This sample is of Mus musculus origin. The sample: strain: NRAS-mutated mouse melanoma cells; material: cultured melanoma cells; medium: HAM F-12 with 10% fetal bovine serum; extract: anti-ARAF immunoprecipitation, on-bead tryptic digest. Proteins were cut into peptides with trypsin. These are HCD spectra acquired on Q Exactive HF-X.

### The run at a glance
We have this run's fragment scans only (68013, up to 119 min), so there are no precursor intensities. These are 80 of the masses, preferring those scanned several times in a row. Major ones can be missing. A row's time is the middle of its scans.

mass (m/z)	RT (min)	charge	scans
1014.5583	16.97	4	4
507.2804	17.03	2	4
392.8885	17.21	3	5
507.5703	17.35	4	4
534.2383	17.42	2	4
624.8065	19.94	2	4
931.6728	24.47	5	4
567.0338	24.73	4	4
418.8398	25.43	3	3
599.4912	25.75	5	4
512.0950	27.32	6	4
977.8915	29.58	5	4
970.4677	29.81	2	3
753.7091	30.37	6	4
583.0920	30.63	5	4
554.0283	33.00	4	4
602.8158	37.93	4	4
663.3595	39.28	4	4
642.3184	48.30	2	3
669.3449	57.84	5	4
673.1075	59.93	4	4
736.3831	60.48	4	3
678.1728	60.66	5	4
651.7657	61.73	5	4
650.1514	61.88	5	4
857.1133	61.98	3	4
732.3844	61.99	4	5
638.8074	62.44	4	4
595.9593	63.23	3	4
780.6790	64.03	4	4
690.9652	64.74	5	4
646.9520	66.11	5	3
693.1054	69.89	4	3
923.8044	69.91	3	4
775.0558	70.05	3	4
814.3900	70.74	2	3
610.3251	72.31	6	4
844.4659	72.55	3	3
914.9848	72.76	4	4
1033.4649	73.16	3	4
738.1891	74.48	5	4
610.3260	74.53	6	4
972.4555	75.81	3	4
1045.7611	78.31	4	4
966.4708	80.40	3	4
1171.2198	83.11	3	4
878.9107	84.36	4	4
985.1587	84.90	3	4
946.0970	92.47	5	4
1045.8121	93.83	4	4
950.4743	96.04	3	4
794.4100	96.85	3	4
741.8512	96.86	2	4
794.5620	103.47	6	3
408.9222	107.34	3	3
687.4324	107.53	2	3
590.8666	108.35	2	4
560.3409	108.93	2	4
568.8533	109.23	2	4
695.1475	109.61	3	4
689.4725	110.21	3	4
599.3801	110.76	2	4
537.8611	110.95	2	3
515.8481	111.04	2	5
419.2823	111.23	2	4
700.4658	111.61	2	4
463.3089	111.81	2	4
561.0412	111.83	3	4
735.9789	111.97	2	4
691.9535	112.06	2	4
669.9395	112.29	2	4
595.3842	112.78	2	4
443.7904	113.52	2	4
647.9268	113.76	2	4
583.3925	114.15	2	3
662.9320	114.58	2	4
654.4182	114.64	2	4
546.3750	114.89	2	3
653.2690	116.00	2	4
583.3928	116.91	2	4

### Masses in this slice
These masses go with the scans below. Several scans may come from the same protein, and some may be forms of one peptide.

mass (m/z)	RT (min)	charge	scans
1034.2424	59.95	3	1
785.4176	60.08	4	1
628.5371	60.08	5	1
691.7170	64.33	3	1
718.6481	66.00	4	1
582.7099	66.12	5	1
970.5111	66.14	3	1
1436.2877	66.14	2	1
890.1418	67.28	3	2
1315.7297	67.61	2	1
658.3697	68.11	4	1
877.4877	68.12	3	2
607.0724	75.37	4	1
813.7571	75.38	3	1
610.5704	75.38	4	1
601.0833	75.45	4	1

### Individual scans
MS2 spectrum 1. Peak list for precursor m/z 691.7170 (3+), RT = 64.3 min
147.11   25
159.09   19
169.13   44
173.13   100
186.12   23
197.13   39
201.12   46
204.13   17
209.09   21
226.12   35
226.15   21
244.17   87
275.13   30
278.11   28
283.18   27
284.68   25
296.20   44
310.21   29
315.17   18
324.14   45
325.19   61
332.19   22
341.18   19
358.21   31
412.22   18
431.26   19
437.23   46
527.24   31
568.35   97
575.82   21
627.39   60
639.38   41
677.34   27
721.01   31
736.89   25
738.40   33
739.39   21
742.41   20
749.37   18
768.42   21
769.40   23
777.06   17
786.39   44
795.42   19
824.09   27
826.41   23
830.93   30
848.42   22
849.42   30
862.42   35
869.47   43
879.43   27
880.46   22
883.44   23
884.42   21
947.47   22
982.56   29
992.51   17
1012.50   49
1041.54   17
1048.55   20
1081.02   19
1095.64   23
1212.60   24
Assignments: 147.11 (y1), 204.13 (y2), 332.19 (y3), 431.26 (y4), 627.39 (y6), 742.41 (y7), 738.40 (y14^2), 795.42 (y15^2), 830.93 (y16^2), 880.46 (y17^2), 201.12 (b2), 186.12 (y2-H2O), 315.17 (y3-NH3), 296.20 (b3-H2O), 173.13 (a2)
Call: LSLVANPSHLEAVDPVVQGK
Chance of being right: 99%
Other contenders: -

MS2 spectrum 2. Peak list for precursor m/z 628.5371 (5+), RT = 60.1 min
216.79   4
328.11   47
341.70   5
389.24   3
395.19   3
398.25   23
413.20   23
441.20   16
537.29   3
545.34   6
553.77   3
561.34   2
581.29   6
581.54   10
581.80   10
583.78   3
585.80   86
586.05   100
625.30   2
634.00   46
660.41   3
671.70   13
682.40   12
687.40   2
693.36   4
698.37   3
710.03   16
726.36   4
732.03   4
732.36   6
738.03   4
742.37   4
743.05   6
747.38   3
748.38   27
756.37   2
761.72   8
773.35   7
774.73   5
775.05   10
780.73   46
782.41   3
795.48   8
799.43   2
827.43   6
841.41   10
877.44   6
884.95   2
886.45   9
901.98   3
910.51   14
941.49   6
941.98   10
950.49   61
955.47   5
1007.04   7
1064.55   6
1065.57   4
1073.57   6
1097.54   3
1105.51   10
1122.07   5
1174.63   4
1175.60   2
Assignments: nothing assigned
Call: unknown

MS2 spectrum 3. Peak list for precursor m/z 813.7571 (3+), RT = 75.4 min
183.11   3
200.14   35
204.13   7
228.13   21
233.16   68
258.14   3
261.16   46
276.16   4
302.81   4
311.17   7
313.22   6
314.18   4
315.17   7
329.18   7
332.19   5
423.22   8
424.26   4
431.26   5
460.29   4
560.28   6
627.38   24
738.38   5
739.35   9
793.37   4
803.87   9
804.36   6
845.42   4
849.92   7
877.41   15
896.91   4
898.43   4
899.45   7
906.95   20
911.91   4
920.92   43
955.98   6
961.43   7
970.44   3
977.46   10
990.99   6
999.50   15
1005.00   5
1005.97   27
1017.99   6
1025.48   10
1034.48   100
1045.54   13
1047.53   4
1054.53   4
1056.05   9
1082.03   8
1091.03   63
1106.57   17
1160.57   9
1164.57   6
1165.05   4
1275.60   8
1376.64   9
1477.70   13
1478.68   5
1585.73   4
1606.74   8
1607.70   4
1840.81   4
Assignments: 204.13 (y2), 332.19 (y3), 431.26 (y4), 627.38 (y6), 849.92 (y16^2), 899.45 (y17^2), 955.98 (y18^2), 999.50 (y19^2), 1056.05 (y20^2), 1106.57 (y21^2), 228.13 (b2), 329.18 (b3), 906.95 (b17^2), 1005.00 (b19^2), 1054.53 (b20^2), 314.18 (y3-H2O), 315.17 (y3-NH3), 990.99 (y19-NH3^2), 1047.53 (y20-NH3^2), 311.17 (b3-H2O), 424.26 (b4-H2O), 898.43 (b17-NH3^2), 1045.54 (b20-H2O^2), 200.14 (a2)
Call: NITLSLVANPSHLEAVDPVVQGK, carrying a calcium ion in place of two protons (+37.947 Da) at an undetermined site
Chance of being right: 40%
Other contenders: another sequence or form (60%)

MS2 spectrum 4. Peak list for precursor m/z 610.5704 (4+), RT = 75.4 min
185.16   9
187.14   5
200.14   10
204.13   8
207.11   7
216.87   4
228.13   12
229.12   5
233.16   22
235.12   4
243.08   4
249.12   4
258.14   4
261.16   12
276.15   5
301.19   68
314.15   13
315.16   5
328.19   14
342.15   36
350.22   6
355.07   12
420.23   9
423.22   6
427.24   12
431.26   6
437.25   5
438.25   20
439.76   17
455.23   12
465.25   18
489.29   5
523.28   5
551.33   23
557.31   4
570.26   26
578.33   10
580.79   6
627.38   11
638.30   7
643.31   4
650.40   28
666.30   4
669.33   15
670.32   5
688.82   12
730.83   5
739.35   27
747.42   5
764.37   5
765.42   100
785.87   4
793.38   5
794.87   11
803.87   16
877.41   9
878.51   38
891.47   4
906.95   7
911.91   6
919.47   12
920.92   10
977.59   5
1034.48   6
Assignments: nothing assigned
Call: no confident match

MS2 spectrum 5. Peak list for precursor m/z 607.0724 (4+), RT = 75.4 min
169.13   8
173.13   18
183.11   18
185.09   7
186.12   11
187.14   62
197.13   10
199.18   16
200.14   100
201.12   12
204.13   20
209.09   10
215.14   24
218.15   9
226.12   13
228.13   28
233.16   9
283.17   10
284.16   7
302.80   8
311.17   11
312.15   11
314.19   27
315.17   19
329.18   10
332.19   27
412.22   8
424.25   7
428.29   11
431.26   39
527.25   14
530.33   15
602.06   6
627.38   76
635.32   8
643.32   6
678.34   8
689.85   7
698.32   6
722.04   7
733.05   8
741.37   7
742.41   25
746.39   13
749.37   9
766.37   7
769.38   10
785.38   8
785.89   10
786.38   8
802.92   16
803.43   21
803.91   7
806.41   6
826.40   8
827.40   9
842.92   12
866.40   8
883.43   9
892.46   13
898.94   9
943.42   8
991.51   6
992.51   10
Relative to scan 1, the neutral mass is about 352.13 Da heavier. Shared peaks include that scan's y2, y3, y4, y6 and y7.
Assignments: 204.13 (y2), 332.19 (y3), 431.26 (y4), 530.33 (y5), 627.38 (y6), 314.19 (y6^2), 742.41 (y7), 842.92 (y16^2), 892.46 (y17^2), 992.51 (y19^2), 228.13 (b2), 329.18 (b3), 186.12 (y2-H2O), 315.17 (y3-NH3), 741.37 (y14-H2O^2), 311.17 (b3-H2O), 312.15 (b3-NH3), 424.25 (b4-H2O), 200.14 (a2), 169.13 (internal-PV-CO), 173.13 (internal-LS-CO), 183.11 (internal-LS-H2O), 185.09 (internal-PS), 187.14 (internal-IT-CO), 197.13 (internal-PV), 201.12 (internal-LS), 215.14 (internal-IT)
Call: NITLSLVANPSHLEAVDPVVQGK and an aluminium ion in place of three protons (+23.958 Da), position not fixed by the fragments
Chance of being right: 90%
Other contenders: -

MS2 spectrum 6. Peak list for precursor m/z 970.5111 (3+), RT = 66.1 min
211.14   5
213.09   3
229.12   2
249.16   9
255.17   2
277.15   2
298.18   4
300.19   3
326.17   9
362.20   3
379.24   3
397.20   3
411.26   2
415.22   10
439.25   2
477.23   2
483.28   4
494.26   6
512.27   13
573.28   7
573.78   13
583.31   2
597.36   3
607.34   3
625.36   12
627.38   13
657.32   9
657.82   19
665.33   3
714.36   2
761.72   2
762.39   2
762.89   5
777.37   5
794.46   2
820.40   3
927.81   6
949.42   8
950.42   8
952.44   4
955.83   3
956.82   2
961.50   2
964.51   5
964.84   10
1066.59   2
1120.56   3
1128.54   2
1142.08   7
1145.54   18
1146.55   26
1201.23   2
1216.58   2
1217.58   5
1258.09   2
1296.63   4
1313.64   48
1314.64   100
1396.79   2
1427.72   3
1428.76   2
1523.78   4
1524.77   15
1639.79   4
Assignments: 627.38 (y6), 665.33 (y12^2), 1396.79 (b13), 1142.08 (b21^2), 597.36 (b11-H2O^2), 964.51 (precursor-H2O^3), 964.84 (precursor-NH3^3)
Call: VTNRNITLSLVANPSHLEAVDPVVQGK, carrying a calcium ion in place of two protons (+37.947 Da) at an undetermined site
Chance of being right: 30%
Other contenders: another sequence or form (70%)

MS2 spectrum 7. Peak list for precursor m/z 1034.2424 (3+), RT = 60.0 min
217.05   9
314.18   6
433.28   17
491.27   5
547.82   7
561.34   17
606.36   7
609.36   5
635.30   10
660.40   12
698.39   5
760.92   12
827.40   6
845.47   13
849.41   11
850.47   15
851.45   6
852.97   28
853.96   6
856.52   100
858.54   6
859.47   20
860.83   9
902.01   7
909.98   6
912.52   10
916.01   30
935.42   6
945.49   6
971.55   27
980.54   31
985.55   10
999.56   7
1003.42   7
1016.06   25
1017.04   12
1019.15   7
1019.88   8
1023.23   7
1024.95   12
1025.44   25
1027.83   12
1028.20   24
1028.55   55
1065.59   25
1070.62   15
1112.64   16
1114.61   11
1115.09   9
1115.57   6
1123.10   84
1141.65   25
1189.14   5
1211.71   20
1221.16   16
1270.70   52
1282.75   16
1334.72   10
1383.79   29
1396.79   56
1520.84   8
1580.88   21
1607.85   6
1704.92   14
Assignments: 433.28 (y4), 561.34 (y5), 660.40 (y6), 856.52 (y8), 971.55 (y9), 1070.62 (y10), 1141.65 (y11), 1270.70 (y12), 1383.79 (y13), 1520.84 (y14), 760.92 (y14^2), 1704.92 (y16), 852.97 (y16^2), 909.98 (y17^2), 945.49 (y18^2), 698.39 (b6), 912.52 (b8), 999.56 (b9), 1112.64 (b10), 1211.71 (b11), 606.36 (b11^2), 1282.75 (b12), 1396.79 (b13), 1580.88 (b15), 859.47 (b16^2), 916.01 (b17^2), 980.54 (b18^2), 1016.06 (b19^2), 1065.59 (b20^2), 1123.10 (b21^2), 1221.16 (b23^2), 1334.72 (b25^2), 491.27 (b9-H2O^2), 547.82 (b10-H2O^2), 850.47 (b16-H2O^2), 1028.55 (precursor-NH3^3), 314.18 (internal-QGK)
Call: VTNRNITLSLVANPSHLEAVDPVVQGKTK
Chance of being right: 99%
Other contenders: -

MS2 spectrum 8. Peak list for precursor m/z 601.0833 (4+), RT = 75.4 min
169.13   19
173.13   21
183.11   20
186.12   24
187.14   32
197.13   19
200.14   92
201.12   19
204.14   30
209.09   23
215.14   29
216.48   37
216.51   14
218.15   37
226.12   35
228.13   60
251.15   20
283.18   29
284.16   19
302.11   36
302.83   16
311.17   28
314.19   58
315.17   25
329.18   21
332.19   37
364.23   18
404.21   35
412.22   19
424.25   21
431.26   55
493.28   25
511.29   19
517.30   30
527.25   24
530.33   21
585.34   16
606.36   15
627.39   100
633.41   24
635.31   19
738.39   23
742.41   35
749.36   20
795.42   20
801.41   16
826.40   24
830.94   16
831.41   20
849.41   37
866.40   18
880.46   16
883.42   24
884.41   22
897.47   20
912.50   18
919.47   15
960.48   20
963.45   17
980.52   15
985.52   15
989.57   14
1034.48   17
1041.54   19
Against scan 5, this peptide measures about 23.96 Da lighter. Shared peaks include that scan's b3, y2, y3, y4, y5, y6, y6^2 and y7. Shifted by that mass, divided by the ion's charge: that scan's y16^2 to 830.94, y17^2 to 880.46, y19^2 to 980.52.
Assignments: 204.14 (y2), 332.19 (y3), 431.26 (y4), 530.33 (y5), 627.39 (y6), 314.19 (y6^2), 742.41 (y7), 912.50 (y9), 1041.54 (y10), 738.39 (y14^2), 795.42 (y15^2), 830.94 (y16^2), 880.46 (y17^2), 980.52 (y19^2), 228.13 (b2), 329.18 (b3), 186.12 (y2-H2O), 315.17 (y3-NH3), 311.17 (b3-H2O), 424.25 (b4-H2O), 511.29 (b5-H2O), 200.14 (a2), 169.13 (internal-PV-CO), 173.13 (internal-LS-CO), 183.11 (internal-LS-H2O), 187.14 (internal-IT-CO), 197.13 (internal-PV), 201.12 (internal-LS), 215.14 (internal-IT), 251.15 (internal-HL), 635.31 (internal-PSHLEA)
Call: NITLSLVANPSHLEAVDPVVQGK
Chance of being right: 99%
Other contenders: -

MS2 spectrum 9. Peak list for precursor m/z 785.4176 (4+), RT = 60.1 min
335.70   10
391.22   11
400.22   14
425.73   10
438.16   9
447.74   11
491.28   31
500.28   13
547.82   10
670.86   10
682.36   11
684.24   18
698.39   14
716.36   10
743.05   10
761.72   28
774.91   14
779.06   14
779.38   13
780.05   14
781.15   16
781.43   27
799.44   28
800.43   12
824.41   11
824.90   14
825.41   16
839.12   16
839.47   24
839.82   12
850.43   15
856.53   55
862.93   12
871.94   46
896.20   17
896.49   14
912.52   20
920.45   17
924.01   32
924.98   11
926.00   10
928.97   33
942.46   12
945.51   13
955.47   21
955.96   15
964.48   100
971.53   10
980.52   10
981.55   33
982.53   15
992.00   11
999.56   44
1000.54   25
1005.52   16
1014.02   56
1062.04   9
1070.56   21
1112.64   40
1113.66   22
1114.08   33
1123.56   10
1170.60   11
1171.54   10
Assignments: 856.53 (y8), 871.94 (y16^2), 928.97 (y17^2), 964.48 (y18^2), 1014.02 (y19^2), 1070.56 (y20^2), 1114.08 (y21^2), 743.05 (y21^3), 1170.60 (y22^2), 698.39 (b6), 799.44 (b7), 400.22 (b7^2), 912.52 (b8), 999.56 (b9), 500.28 (b9^2), 1112.64 (b10), 980.52 (b18^2), 761.72 (b21^3), 862.93 (y16-H2O^2), 920.45 (y17-NH3^2), 955.47 (y18-H2O^2), 955.96 (y18-NH3^2), 1005.52 (y19-NH3^2), 1062.04 (y20-NH3^2), 781.43 (b7-H2O), 391.22 (b7-H2O^2), 981.55 (b9-H2O), 982.53 (b9-NH3), 491.28 (b9-H2O^2), 547.82 (b10-H2O^2), 971.53 (b18-H2O^2), 781.15 (precursor-NH3^4)
Call: VTNRNITLSLVANPSHLEAVDPVVQGKTK with a calcium ion in place of two protons (+37.947 Da); the site is not settled
Chance of being right: 40%
Other contenders: another sequence or form (60%)

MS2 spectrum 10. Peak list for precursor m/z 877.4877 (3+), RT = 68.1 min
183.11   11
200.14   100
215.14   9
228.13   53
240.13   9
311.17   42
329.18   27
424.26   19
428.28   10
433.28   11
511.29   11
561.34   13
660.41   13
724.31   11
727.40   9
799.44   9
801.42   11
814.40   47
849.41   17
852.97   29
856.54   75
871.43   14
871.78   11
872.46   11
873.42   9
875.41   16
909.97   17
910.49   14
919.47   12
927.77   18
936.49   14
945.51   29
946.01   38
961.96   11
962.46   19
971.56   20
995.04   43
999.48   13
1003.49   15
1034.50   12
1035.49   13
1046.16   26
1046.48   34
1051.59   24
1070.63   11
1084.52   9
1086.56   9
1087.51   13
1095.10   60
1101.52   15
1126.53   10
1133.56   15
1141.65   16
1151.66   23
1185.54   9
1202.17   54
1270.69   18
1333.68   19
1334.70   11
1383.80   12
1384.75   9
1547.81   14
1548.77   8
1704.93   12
Relative to scan 8, the neutral mass is about 229.14 Da heavier. Recurring here: that scan's b2 and b3. Moved by the same mass: scan 8's y2 to 433.28 (y4 here), y3 to 561.34 (y5 here), y4 to 660.41 (y6 here), y6 to 856.54 (y8 here), y7 to 971.56 (y9 here).
Assignments: 433.28 (y4), 561.34 (y5), 660.41 (y6), 856.54 (y8), 971.56 (y9), 1070.63 (y10), 1141.65 (y11), 1270.69 (y12), 1383.80 (y13), 1704.93 (y16), 852.97 (y16^2), 945.51 (y18^2), 995.04 (y19^2), 1051.59 (y20^2), 1095.10 (y21^2), 1151.66 (y22^2), 1202.17 (y23^2), 228.13 (b2), 329.18 (b3), 936.49 (b18^2), 311.17 (b3-H2O), 424.26 (b4-H2O), 511.29 (b5-H2O), 200.14 (a2), 215.14 (internal-IT), 946.01 (y18^2 M+1)
Call: NITLSLVANPSHLEAVDPVVQGKTK
Chance of being right: 99%
Other contenders: -

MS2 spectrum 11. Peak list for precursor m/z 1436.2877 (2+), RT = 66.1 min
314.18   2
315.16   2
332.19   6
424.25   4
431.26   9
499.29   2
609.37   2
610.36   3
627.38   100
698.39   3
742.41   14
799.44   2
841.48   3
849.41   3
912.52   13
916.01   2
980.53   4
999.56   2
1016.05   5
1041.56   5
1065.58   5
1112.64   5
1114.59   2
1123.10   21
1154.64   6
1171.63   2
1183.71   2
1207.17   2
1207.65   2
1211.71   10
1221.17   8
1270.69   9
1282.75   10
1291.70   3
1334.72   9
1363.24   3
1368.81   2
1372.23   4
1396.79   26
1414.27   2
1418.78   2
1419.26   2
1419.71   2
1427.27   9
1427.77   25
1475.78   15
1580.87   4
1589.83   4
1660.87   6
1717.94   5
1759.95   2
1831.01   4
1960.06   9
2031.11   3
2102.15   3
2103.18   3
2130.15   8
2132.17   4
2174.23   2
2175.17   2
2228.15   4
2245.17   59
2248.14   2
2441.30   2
Against scan 7, this peptide measures about 229.14 Da lighter. The peaks in common include scan 7's b15, b17^2, b18^2, b19^2, b20^2, b21^2, b23^2 and b25^2. Moved by the same mass: scan 7's y5 to 332.19 (y3 here), y6 to 431.26 (y4 here), y8 to 627.38 (y6 here), y9 to 742.41 (y7 here), y10 to 841.48 (y8 here).
Assignments: 332.19 (y3), 431.26 (y4), 627.38 (y6), 742.41 (y7), 841.48 (y8), 1041.56 (y10), 1154.64 (y11), 1291.70 (y12), 1475.78 (y14), 1589.83 (y15), 1660.87 (y16), 1759.95 (y17), 315.16 (b3), 698.39 (b6), 799.44 (b7), 912.52 (b8), 999.56 (b9), 1112.64 (b10), 1211.71 (b11), 1282.75 (b12), 1396.79 (b13), 1580.87 (b15), 1717.94 (b16), 1831.01 (b17), 916.01 (b17^2), 1960.06 (b18), 980.53 (b18^2), 2031.11 (b19), 1016.05 (b19^2), 2130.15 (b20), 1065.58 (b20^2), 2245.17 (b21), 1123.10 (b21^2), 1171.63 (b22^2), 2441.30 (b23), 1221.17 (b23^2), 1270.69 (b24^2), 1334.72 (b25^2), 1363.24 (b26^2), 314.18 (y3-H2O), 610.36 (y6-NH3), 2228.15 (b21-NH3), 1114.59 (b21-NH3^2), 1183.71 (a11), 1427.27 (precursor-H2O^2), 1427.77 (precursor-NH3^2), 424.25 (internal-PVVQ)
Call: VTNRNITLSLVANPSHLEAVDPVVQGK
Chance of being right: 99%
Other contenders: -

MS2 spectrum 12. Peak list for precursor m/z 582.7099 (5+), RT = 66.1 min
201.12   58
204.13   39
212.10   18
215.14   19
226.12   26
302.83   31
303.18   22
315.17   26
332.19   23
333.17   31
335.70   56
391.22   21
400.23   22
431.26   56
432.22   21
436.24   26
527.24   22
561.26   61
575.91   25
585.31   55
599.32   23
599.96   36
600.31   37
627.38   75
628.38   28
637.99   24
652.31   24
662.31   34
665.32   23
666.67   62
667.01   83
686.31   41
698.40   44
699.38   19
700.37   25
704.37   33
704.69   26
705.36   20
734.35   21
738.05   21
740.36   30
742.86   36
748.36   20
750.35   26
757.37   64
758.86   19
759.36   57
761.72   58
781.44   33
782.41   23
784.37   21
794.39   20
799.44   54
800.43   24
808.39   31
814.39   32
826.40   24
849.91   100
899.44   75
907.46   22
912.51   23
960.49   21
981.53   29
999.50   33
Compared with scan 11, this peptide measures about 37.95 Da heavier. Recurring here: scan 11's b3, b6, b7, b8, y3, y4 and y6. Shifted by that mass, divided by the ion's charge: scan 11's b18^2 to 999.50.
Assignments: 204.13 (y2), 332.19 (y3), 431.26 (y4), 627.38 (y6), 665.32 (y12^2), 757.37 (y14^2), 814.39 (y15^2), 849.91 (y16^2), 899.44 (y17^2), 599.96 (y17^3), 704.37 (y20^3), 738.05 (y21^3), 201.12 (b2), 315.17 (b3), 585.31 (b5), 698.40 (b6), 799.44 (b7), 400.23 (b7^2), 912.51 (b8), 999.50 (b18^2), 666.67 (b18^3), 761.72 (b21^3), 748.36 (y14-H2O^2), 781.44 (b7-H2O), 782.41 (b7-NH3), 391.22 (b7-H2O^2), 212.10 (internal-NP), 215.14 (internal-IT), 667.01 (b18^3 M+1)
Call: VTNRNITLSLVANPSHLEAVDPVVQGK with a calcium ion in place of two protons (+37.947 Da) (unlocalised)
Chance of being right: 90%
Other contenders: -

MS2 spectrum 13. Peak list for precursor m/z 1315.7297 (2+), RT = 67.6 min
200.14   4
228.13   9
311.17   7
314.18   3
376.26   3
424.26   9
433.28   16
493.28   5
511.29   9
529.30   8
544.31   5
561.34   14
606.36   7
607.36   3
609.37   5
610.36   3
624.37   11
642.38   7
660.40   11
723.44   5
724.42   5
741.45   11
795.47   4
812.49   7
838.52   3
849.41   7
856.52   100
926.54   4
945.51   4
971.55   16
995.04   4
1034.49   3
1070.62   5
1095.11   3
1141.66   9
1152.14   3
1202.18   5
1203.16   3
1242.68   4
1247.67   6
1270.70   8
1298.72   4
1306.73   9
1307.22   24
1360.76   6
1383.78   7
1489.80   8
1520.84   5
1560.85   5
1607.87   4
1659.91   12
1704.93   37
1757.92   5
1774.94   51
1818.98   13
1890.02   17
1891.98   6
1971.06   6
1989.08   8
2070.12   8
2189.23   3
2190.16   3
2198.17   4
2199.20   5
Same neutral mass as scan 10, in a different charge state. The peaks in common include that scan's y11, y12, y13, y16, y18^2, y19^2, y21^2 and y23^2.
Assignments: 376.26 (y3), 433.28 (y4), 561.34 (y5), 660.40 (y6), 856.52 (y8), 971.55 (y9), 1070.62 (y10), 1141.66 (y11), 1270.70 (y12), 1383.78 (y13), 1520.84 (y14), 1607.87 (y15), 1704.93 (y16), 1818.98 (y17), 1890.02 (y18), 945.51 (y18^2), 1989.08 (y19), 995.04 (y19^2), 1095.11 (y21^2), 1202.18 (y23^2), 228.13 (b2), 529.30 (b5), 642.38 (b6), 741.45 (b7), 812.49 (b8), 926.54 (b9), 1247.67 (b12), 1360.76 (b13), 1489.80 (b14), 1560.85 (b15), 1659.91 (b16), 1774.94 (b17), 1971.06 (b19), 2070.12 (b20), 2198.17 (b21), 1242.68 (b24^2), 544.31 (y5-NH3), 838.52 (y8-H2O), 311.17 (b3-H2O), 424.26 (b4-H2O), 511.29 (b5-H2O), 624.37 (b6-H2O), 723.44 (b7-H2O), 724.42 (b7-NH3), 795.47 (b8-NH3), 1757.92 (b17-NH3), 200.14 (a2), 1306.73 (precursor-H2O^2), 1307.22 (precursor-NH3^2), 314.18 (internal-QGK), 609.37 (internal-PVVQGK)
Call: NITLSLVANPSHLEAVDPVVQGKTK
Chance of being right: 99%
Other contenders: -

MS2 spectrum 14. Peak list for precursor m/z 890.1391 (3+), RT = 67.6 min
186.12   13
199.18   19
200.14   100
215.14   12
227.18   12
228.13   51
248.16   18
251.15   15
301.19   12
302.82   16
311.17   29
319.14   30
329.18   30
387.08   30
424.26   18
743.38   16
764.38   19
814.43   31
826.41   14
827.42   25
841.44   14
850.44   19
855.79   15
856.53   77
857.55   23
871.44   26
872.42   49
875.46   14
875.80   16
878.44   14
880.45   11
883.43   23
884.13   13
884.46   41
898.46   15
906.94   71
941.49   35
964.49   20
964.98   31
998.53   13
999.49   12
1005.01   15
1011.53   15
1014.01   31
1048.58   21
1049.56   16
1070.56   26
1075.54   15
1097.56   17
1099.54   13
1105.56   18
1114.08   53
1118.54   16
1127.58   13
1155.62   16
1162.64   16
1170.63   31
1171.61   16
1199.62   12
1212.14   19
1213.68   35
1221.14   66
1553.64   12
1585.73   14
Assignments: 248.16 (y2), 856.53 (y8), 964.49 (y18^2), 1014.01 (y19^2), 1070.56 (y20^2), 1114.08 (y21^2), 1170.63 (y22^2), 1221.14 (y23^2), 814.43 (y23^3), 228.13 (b2), 329.18 (b3), 764.38 (b14^2), 906.94 (b17^2), 1005.01 (b19^2), 1105.56 (y21-NH3^2), 1212.14 (y23-H2O^2), 311.17 (b3-H2O), 424.26 (b4-H2O), 200.14 (a2), 301.19 (a3), 884.13 (precursor-H2O^3), 884.46 (precursor-NH3^3), 186.12 (internal-GK), 215.14 (internal-IT), 251.15 (internal-HL), 964.98 (y18^2 M+1)
Call: NITLSLVANPSHLEAVDPVVQGKTK plus a calcium ion in place of two protons (+37.947 Da), site not determined
Chance of being right: 40%
Other contenders: another sequence or form (60%)

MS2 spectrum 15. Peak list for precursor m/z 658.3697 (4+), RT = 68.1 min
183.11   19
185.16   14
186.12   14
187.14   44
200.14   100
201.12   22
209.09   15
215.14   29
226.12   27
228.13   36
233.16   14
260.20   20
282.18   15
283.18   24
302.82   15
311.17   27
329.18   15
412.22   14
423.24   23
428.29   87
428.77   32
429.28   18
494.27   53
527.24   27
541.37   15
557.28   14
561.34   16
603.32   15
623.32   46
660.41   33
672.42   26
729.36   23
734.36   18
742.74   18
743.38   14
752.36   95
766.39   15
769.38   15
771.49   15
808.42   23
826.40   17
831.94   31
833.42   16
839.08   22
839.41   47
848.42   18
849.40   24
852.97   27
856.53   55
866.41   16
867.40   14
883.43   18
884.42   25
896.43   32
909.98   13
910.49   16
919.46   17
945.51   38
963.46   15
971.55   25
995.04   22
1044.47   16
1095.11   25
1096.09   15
The same neutral mass as scan 13, in a different charge state. Shared peaks include that scan's b2, y5, y6, y8, y9, y18^2, y19^2 and y21^2.
Assignments: 561.34 (y5), 660.41 (y6), 856.53 (y8), 428.77 (y8^2), 971.55 (y9), 852.97 (y16^2), 909.98 (y17^2), 945.51 (y18^2), 995.04 (y19^2), 1095.11 (y21^2), 228.13 (b2), 329.18 (b3), 311.17 (b3-H2O), 200.14 (a2)
Call: NITLSLVANPSHLEAVDPVVQGKTK
Chance of being right: 90%
Other contenders: -

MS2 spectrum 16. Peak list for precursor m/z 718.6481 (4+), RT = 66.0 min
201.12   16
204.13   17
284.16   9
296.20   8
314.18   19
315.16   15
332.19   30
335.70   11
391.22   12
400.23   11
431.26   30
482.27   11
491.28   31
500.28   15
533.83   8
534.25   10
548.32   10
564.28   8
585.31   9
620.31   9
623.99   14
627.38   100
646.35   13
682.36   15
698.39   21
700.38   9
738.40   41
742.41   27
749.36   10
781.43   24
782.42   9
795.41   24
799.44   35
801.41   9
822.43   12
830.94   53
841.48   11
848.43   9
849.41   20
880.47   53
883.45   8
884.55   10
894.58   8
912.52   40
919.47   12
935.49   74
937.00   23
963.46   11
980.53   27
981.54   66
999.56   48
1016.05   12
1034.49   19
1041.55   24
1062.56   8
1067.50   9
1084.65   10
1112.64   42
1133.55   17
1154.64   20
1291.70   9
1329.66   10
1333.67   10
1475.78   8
Same neutral mass as scan 11, at another charge and at about the same time. Shared peaks include that scan's y4, y6, y7, y8, y10, y11, y12 and y14.
Assignments: 204.13 (y2), 332.19 (y3), 431.26 (y4), 627.38 (y6), 742.41 (y7), 841.48 (y8), 1041.55 (y10), 1154.64 (y11), 1291.70 (y12), 646.35 (y12^2), 1475.78 (y14), 738.40 (y14^2), 830.94 (y16^2), 880.47 (y17^2), 201.12 (b2), 315.16 (b3), 585.31 (b5), 698.39 (b6), 799.44 (b7), 400.23 (b7^2), 912.52 (b8), 999.56 (b9), 500.28 (b9^2), 1112.64 (b10), 980.53 (b18^2), 1016.05 (b19^2), 314.18 (y3-H2O), 391.22 (b7-H2O^2), 981.54 (b9-H2O), 491.28 (b9-H2O^2), 296.20 (internal-PVV), 564.28 (internal-PSHLE)
Call: VTNRNITLSLVANPSHLEAVDPVVQGK
Chance of being right: 99%
Other contenders: -

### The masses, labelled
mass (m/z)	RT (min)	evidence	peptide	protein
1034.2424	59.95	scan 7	VTNRNITLSLVANPSHLEAVDPVVQGKTK	Ogdhl
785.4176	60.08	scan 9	VTNRNITLSLVANPSHLEAVDPVVQGKTK plus a calcium ion in place of two protons (+37.947 Da), site not determined (only a guess)	Ogdhl, if the peptide is right
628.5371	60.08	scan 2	not assigned	-
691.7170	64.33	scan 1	LSLVANPSHLEAVDPVVQGK	Ogdhl
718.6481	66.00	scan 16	VTNRNITLSLVANPSHLEAVDPVVQGK	Ogdhl
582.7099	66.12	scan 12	VTNRNITLSLVANPSHLEAVDPVVQGK and a calcium ion in place of two protons (+37.947 Da), position not fixed by the fragments	Ogdhl
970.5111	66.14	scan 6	VTNRNITLSLVANPSHLEAVDPVVQGK with a calcium ion in place of two protons (+37.947 Da); the site is not settled (only a guess)	Ogdhl, if the peptide is right
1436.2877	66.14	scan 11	VTNRNITLSLVANPSHLEAVDPVVQGK	Ogdhl
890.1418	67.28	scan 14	NITLSLVANPSHLEAVDPVVQGKTK plus a calcium ion in place of two protons (+37.947 Da), site not determined (only a guess)	Ogdhl, if the peptide is right
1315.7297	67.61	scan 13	NITLSLVANPSHLEAVDPVVQGKTK	Ogdhl
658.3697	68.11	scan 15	NITLSLVANPSHLEAVDPVVQGKTK	Ogdhl
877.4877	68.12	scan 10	NITLSLVANPSHLEAVDPVVQGKTK	Ogdhl
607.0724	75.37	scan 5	NITLSLVANPSHLEAVDPVVQGK + an aluminium ion in place of three protons (+23.958 Da) (site open)	Ogdhl
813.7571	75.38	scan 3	NITLSLVANPSHLEAVDPVVQGK, carrying a calcium ion in place of two protons (+37.947 Da) at an undetermined site (only a guess)	Ogdhl, if the peptide is right
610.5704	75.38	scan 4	not assigned	-
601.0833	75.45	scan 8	NITLSLVANPSHLEAVDPVVQGK	Ogdhl

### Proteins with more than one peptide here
- Scans 1, 5, 7, 8, 10, 11, 12, 13, 15 and 16: 5 peptides of 2-oxoglutarate dehydrogenase-like, mitochondrial (Ogdhl, B2RXT3). These scans cover residues 348-376 of its 1010 residues. Scans 3, 6, 9 and 14 may belong here too.